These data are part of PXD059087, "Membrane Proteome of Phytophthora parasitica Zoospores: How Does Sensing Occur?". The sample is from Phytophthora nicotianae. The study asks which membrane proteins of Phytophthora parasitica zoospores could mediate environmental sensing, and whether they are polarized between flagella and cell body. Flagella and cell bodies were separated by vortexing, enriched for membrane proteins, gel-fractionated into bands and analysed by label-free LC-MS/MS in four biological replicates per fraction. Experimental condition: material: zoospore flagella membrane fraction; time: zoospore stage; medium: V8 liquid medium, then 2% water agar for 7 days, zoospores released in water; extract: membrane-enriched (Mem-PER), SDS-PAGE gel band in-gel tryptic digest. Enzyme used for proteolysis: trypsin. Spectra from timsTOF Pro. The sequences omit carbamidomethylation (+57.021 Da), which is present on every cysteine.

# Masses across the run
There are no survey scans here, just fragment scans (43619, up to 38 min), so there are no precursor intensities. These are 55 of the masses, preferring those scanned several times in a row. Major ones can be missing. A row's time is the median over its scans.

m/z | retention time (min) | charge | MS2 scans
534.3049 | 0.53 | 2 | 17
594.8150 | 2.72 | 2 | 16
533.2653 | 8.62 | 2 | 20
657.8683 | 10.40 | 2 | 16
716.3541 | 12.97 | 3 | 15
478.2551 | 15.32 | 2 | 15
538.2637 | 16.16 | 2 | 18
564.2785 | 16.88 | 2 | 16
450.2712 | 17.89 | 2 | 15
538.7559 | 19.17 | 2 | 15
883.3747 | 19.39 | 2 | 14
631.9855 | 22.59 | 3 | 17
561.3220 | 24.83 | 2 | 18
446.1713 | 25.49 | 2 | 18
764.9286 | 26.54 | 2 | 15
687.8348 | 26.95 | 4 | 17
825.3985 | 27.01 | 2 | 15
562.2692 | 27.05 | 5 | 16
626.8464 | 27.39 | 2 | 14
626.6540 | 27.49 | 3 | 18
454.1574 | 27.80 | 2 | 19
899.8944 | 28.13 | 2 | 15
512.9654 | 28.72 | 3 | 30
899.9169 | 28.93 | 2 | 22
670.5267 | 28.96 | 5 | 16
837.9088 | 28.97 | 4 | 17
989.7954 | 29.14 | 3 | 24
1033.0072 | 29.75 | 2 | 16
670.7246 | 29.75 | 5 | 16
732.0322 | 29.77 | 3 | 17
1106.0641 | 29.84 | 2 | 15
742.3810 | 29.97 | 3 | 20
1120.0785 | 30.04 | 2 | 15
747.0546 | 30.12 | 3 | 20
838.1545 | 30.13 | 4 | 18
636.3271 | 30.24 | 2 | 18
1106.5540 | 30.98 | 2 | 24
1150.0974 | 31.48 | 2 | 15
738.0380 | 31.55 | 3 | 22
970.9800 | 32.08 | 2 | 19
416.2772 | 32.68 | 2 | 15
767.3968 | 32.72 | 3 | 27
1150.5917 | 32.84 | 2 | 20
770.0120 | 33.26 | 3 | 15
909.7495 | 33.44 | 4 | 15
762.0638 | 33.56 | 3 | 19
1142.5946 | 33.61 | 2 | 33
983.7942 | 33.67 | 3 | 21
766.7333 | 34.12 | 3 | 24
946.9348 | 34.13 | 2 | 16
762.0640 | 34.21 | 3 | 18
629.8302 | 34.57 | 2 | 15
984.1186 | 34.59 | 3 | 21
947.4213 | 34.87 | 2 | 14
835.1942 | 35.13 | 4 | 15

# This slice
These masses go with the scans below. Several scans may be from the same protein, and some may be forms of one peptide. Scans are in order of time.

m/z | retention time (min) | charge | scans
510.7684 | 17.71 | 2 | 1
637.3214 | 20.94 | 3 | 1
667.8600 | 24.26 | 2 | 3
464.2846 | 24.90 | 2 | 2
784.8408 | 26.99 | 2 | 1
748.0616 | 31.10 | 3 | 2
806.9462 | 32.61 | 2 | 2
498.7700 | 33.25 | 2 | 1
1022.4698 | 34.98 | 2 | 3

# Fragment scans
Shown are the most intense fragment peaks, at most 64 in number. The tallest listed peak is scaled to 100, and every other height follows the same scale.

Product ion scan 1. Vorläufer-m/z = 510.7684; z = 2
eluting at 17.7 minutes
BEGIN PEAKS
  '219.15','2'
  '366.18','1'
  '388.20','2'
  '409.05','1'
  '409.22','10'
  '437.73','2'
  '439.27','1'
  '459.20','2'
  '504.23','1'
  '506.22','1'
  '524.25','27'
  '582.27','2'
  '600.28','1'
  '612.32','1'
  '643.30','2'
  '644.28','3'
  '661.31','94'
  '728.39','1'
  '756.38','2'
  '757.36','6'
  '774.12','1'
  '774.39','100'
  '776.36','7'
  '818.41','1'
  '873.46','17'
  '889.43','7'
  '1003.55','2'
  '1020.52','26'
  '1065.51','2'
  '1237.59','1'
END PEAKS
First choice: FVIHDSFR (likely, 80%) / FVLHDSFR (long shot, 20%)
I/L variants: identical fragment masses.
Source protein: Glucose-6-phosphate 1-epimerase (AM588_10007582, A0A0W8DDR4)
Marked peaks for the leading candidate:
- 774.39: y6
- 661.31: y5
- 524.25: y4
- 873.46: y7
- 409.22: y3
- 757.36: y6-NH3
- 644.28: y5-NH3
- 756.38: y6-H2O
- 219.15: a2
- 643.30: y5-H2O
- 612.32: b5

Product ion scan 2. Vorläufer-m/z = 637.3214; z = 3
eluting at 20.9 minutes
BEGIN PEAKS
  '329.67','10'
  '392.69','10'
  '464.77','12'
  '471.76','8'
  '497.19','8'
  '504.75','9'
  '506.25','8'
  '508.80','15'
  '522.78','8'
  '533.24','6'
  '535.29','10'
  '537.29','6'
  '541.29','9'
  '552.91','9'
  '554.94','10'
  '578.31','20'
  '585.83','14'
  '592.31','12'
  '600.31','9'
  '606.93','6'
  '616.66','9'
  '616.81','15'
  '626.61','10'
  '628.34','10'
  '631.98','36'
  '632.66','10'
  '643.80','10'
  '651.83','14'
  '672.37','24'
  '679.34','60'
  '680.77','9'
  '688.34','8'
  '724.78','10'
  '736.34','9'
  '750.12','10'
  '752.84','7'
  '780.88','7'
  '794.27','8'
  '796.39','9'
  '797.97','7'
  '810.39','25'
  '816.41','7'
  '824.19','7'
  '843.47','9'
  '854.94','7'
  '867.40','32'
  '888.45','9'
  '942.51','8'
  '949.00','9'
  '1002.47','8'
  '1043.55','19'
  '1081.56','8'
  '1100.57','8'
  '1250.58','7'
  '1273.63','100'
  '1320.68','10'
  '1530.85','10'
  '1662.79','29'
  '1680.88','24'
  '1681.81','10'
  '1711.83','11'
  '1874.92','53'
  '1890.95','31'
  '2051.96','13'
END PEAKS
First choice: TKPIQGPYGTGMSGPSFGK (very likely, 90%)
Source protein: Glucose-6-phosphate 1-epimerase (AM588_10007582, A0A0W8DDR4)
Marked peaks:
- 679.34: y7
- 867.40: y9
- 1662.79: y17-H2O
- 810.39: y8
- 1043.55: b10
- 592.31: y6
- 535.29: y5
- 688.34: b14^2
- 942.51: b9
- 1100.57: b11
- 471.76: b9^2

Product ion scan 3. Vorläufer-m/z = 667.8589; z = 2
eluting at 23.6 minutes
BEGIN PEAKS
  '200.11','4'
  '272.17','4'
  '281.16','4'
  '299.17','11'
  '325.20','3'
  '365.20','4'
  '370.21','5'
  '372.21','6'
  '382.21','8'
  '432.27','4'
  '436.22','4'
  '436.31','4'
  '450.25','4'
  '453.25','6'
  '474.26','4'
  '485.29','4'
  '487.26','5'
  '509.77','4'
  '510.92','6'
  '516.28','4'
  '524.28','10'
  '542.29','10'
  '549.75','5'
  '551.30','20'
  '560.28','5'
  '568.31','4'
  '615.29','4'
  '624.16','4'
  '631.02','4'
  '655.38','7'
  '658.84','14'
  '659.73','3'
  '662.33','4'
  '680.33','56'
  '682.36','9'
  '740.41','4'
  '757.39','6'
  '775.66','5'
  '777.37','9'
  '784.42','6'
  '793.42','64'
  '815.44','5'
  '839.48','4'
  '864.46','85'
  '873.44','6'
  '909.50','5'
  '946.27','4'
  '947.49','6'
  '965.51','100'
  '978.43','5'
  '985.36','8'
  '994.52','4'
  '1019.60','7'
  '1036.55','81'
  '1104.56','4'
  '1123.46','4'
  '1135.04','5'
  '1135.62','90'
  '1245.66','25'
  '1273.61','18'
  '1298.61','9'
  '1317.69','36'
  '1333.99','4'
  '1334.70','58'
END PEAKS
First choice: AQVATAIETFQR (near certain, 99%)
Source protein: Ribosomal protein S15 (L914_02242, W2JRA5)
Marked peaks:
- 965.51: y8
- 1135.62: y10
- 864.46: y7
- 1036.55: y9
- 793.42: y6
- 680.33: y5
- 1245.66: y11-H2O
- 551.30: y4
- 299.17: b3
- 524.28: b6-H2O
- 542.29: b6
- 655.38: b7
- 947.49: y8-H2O
- 453.25: b5-H2O
- 784.42: b8
- 370.21: b4
- 568.31: y10^2
- 450.25: y3
- 662.33: y5-H2O
- 509.77: y9-H2O^2

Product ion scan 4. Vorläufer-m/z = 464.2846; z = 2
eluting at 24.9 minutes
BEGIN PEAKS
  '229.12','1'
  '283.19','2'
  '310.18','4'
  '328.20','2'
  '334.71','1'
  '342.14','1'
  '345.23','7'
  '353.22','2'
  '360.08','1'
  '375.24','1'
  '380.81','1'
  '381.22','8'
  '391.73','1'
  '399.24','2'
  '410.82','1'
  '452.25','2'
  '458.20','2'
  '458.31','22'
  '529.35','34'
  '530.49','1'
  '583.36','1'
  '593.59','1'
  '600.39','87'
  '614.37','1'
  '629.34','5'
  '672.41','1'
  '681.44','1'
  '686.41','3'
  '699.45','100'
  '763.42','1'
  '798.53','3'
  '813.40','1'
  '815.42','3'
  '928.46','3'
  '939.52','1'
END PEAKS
First choice: EVVAALGLR (near certain, 99%)
Source protein: Ribosomal protein S15 (L914_02242, W2JRA5)
Marked peaks:
- 699.45: y7
- 600.39: y6
- 529.35: y5
- 458.31: y4
- 381.22: b4-H2O
- 345.23: y3
- 798.53: y8
- 452.25: b5-H2O
- 583.36: y6-NH3
- 229.12: b2

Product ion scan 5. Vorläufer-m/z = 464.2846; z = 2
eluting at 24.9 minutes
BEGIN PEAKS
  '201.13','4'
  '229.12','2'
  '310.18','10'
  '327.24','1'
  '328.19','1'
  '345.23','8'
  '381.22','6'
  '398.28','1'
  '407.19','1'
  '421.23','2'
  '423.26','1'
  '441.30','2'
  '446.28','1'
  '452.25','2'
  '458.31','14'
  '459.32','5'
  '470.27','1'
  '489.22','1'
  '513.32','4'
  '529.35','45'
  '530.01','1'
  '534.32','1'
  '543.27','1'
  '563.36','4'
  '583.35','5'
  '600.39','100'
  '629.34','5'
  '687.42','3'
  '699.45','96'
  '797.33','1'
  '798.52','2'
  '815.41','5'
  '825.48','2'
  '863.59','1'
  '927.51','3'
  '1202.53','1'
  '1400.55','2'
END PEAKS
The same precursor as scan 4 and at about the same time. Recurring here: scan 4's b2, y3, y4, y5, y6, y7 and y8.
First choice: EVVAALGLR (near certain, 99%)
Source protein: Ribosomal protein S15 (L914_02242, W2JRA5)
Marked peaks:
- 600.39: y6
- 699.45: y7
- 529.35: y5
- 458.31: y4
- 310.18: b3-H2O
- 345.23: y3
- 381.22: b4-H2O
- 583.35: b6
- 201.13: a2
- 798.52: y8
- 452.25: b5-H2O
- 229.12: b2
- 328.19: b3

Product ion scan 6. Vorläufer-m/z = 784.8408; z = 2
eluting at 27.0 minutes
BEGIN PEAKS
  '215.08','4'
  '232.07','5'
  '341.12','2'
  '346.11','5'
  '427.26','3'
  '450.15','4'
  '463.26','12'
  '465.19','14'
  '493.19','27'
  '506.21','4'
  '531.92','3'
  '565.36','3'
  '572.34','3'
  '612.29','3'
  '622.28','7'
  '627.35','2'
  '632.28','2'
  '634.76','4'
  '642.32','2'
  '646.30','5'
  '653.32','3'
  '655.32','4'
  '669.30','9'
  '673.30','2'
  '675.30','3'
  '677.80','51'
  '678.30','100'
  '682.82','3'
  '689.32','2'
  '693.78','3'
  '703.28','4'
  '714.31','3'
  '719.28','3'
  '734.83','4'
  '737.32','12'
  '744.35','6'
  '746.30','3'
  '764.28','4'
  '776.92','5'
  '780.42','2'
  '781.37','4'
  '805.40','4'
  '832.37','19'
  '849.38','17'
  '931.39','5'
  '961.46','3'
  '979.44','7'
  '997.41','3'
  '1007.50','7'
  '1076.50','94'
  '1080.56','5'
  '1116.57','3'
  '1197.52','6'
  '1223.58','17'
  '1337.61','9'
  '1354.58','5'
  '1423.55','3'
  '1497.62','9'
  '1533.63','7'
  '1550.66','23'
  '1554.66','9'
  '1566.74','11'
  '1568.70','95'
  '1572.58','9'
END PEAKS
First choice: ACNFPEIDCSDIK (near certain, 99%)
Source protein: Glucose-6-phosphate 1-epimerase (AM588_10007582, A0A0W8DDR4)
Marked peaks:
- 1076.50: y9
- 493.19: b4
- 832.37: b7
- 1223.58: y10
- 465.19: a4
- 737.32: y6
- 669.30: y11^2
- 1497.62: y12
- 1337.61: y11
- 622.28: y5
- 979.44: y8
- 232.07: b2
- 346.11: b3
- 719.28: b6
- 612.29: y10^2

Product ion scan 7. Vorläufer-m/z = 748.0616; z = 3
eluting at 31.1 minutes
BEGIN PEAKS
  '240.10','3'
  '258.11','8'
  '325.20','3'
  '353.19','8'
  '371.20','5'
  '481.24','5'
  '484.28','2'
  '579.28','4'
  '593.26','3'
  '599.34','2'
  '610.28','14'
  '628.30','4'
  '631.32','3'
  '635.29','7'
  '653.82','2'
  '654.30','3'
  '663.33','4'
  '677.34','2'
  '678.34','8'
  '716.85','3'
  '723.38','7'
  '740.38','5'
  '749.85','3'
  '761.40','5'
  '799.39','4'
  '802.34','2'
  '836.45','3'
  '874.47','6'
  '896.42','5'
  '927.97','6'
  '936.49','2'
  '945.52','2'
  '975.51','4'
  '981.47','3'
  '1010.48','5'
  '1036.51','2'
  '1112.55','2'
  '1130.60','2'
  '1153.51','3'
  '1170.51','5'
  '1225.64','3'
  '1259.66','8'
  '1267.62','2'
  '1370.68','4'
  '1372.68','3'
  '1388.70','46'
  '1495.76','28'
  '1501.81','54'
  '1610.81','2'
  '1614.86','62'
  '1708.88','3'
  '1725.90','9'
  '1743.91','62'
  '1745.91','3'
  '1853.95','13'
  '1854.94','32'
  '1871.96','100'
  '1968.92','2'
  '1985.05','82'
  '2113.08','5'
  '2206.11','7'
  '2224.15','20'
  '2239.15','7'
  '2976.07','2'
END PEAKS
First choice: EQIQELIEENAALKEEVEK (near certain, 99%)
Source protein: DUF1279 domain-containing protein (L914_18356, W2ME06)
Marked peaks:
- 1871.96: y16
- 1985.05: y17
- 1743.91: y15
- 1614.86: y14
- 1388.70: y12
- 1854.94: y16-NH3
- 610.28: b5-H2O
- 1853.95: y16-H2O
- 1725.90: y15-H2O
- 353.19: b3-H2O
- 1259.66: y11
- 258.11: b2
- 723.38: b6-H2O
- 927.97: y16-NH3^2
- 874.47: y7
- 2113.08: y18
- 481.24: b4-H2O
- 761.40: y6
- 1370.68: y12-H2O
- 628.30: b5
- 240.10: b2-H2O
- 836.45: b7-H2O
- 1130.60: y10
- 1112.55: b9
- 936.49: y16^2
- 484.28: int(IQEL)
- 945.52: y8

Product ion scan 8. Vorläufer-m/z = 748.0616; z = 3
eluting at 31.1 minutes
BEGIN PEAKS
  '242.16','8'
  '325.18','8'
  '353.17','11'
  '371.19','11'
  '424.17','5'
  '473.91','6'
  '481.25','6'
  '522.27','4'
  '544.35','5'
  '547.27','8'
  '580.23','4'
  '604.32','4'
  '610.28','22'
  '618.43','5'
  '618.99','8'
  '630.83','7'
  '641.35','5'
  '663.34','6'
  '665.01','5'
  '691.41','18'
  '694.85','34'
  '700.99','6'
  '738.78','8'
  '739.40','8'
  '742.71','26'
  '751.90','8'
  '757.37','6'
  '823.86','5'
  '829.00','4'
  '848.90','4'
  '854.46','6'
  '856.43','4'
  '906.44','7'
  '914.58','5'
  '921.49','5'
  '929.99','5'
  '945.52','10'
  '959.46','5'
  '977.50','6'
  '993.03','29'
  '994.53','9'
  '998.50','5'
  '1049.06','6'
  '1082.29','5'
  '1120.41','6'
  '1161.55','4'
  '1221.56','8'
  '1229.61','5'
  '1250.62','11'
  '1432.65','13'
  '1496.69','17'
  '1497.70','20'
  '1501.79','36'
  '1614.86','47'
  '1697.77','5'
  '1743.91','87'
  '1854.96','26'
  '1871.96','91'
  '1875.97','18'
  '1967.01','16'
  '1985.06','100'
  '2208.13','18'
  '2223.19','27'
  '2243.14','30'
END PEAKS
The same precursor as scan 7 and at about the same time. The peaks in common include that scan's y8, y14, y15, y16 and y17.
First choice: EQIQELIEENAALKEEVEK (very likely, 90%)
Source protein: DUF1279 domain-containing protein (L914_18356, W2ME06)
Marked peaks:
- 1985.06: y17
- 1871.96: y16
- 1743.91: y15
- 1614.86: y14
- 1501.79: y13
- 694.85: y12^2
- 993.03: y17^2
- 1854.96: y16-NH3
- 610.28: b5-H2O
- 1967.01: b17
- 371.19: b3
- 945.52: y8
- 854.46: b7

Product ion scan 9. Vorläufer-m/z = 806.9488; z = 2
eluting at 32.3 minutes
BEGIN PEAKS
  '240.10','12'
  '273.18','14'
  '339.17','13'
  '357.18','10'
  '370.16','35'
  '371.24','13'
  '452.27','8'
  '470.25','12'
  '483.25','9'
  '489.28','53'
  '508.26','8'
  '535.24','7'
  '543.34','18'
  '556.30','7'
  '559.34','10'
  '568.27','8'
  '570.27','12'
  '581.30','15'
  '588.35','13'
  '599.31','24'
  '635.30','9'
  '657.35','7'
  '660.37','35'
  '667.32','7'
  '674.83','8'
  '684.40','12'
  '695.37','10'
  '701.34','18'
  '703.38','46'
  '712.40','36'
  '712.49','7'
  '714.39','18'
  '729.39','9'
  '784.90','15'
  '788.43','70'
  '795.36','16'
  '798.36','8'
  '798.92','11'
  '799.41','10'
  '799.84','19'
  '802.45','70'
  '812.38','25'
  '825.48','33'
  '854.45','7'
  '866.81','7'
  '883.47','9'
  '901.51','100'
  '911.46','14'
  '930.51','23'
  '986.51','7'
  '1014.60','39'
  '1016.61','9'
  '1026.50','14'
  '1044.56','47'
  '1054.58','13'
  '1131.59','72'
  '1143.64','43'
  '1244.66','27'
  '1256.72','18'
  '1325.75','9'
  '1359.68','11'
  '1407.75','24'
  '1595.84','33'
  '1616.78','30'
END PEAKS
First choice: EQVLEIIQTSTVPR (near certain, 99%)
Source protein: PDZ domain-containing protein (L914_04065, W2NUZ8)
Marked peaks:
- 901.51: y8
- 788.43: y7
- 1143.64: y10
- 1014.60: y9
- 712.40: b6
- 660.37: y6
- 825.48: b7
- 599.31: b5
- 1256.72: y11
- 581.30: b5-H2O
- 339.17: b3-H2O
- 1054.58: b9
- 371.24: y3
- 240.10: b2-H2O
- 684.40: a6
- 695.37: b6-NH3
- 357.18: b3

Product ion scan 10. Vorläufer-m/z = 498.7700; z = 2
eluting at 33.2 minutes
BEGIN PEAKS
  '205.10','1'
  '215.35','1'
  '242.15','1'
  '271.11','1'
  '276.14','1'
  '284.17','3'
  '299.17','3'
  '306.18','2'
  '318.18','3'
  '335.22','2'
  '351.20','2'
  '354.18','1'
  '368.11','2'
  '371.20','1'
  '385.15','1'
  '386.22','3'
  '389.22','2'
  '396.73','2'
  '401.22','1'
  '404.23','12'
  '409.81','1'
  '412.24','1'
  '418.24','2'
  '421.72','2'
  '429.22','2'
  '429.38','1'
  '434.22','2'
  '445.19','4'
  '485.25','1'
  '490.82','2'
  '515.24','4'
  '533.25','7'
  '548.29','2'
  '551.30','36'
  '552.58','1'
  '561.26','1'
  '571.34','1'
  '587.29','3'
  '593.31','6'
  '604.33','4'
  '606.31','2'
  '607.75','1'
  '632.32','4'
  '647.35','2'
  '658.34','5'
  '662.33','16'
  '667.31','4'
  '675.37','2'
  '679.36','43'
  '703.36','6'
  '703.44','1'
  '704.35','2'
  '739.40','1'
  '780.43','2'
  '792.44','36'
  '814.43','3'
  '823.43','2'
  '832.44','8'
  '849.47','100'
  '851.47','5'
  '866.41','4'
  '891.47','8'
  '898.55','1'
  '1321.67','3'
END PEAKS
First choice: FGLQFWAK (near certain, 99%)
Source protein: Glucose-6-phosphate 1-epimerase (AM588_10007582, A0A0W8DDR4)
Marked peaks:
- 849.47: y7
- 679.36: y5
- 551.30: y4
- 792.44: y6
- 662.33: y5-NH3
- 404.23: y3
- 832.44: y7-NH3
- 533.25: int(QFWA)
- 593.31: b5
- 386.22: y3-H2O
- 318.18: b3
- 389.22: int(LQF)
- 396.73: y6^2
- 205.10: b2
- 276.14: int(QF)
- 242.15: int(LQ)

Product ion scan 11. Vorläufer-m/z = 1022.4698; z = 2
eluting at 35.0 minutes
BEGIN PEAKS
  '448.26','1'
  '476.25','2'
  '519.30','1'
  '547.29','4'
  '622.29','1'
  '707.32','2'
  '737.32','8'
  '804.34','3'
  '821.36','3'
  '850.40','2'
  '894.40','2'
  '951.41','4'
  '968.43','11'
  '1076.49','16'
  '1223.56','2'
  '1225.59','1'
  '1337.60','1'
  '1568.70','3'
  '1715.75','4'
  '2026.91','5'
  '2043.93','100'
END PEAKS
Relative to scan 6, this peptide measures about 475.26 Da heavier. Recurring here: that scan's y5, y6, y9, y10 and y11. Shifted by that mass: that scan's b2 to 707.32 (b7 here), b3 to 821.36 (b8 here), b4 to 968.43 (b9 here).
First choice: SGLAFACNFPEIDCSDIK (near certain, 99%)
Source protein: Glucose-6-phosphate 1-epimerase (AM588_10007582, A0A0W8DDR4)
Marked peaks:
- 2043.93: precursor
- 1076.49: y9
- 968.43: b9
- 737.32: y6
- 1715.75: y14
- 951.41: b9-NH3
- 547.29: b6
- 821.36: b8
- 1568.70: y13
- 804.34: b8-NH3
- 476.25: b5
- 850.40: y7
- 707.32: b7
- 1223.56: y10
- 622.29: y5
- 448.26: a5
- 1337.60: y11

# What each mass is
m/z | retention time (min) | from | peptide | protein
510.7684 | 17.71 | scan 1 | FVIHDSFR (I or L uncertain) | Glucose-6-phosphate 1-epimerase (A0A0W8DDR4)
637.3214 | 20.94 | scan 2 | TKPIQGPYGTGMSGPSFGK | Glucose-6-phosphate 1-epimerase (A0A0W8DDR4)
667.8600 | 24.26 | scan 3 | AQVATAIETFQR | Ribosomal protein S15 (W2JRA5)
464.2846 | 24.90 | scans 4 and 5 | EVVAALGLR | Ribosomal protein S15 (W2JRA5)
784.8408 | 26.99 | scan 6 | ACNFPEIDCSDIK | Glucose-6-phosphate 1-epimerase (A0A0W8DDR4)
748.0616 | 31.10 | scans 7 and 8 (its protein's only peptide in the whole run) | EQIQELIEENAALKEEVEK | DUF1279 domain-containing protein (W2ME06) (rests on one peptide)
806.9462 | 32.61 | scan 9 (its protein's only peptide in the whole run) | EQVLEIIQTSTVPR | PDZ domain-containing protein (W2NUZ8) (rests on one peptide)
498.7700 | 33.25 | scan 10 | FGLQFWAK | Glucose-6-phosphate 1-epimerase (A0A0W8DDR4)
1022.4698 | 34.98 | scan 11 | SGLAFACNFPEIDCSDIK | Glucose-6-phosphate 1-epimerase (A0A0W8DDR4)

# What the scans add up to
- Scans 1, 2, 6, 10 and 11: 5 peptides of Glucose-6-phosphate 1-epimerase (AM588_10007582, A0A0W8DDR4). These scans cover residues 382-397, 500-518 and 617-634 of its 750 residues.
- Scans 3, 4 and 5: 2 peptides of Ribosomal protein S15 (L914_02242, W2JRA5). These scans cover residues 99-110 and 173-181 of its 183 residues.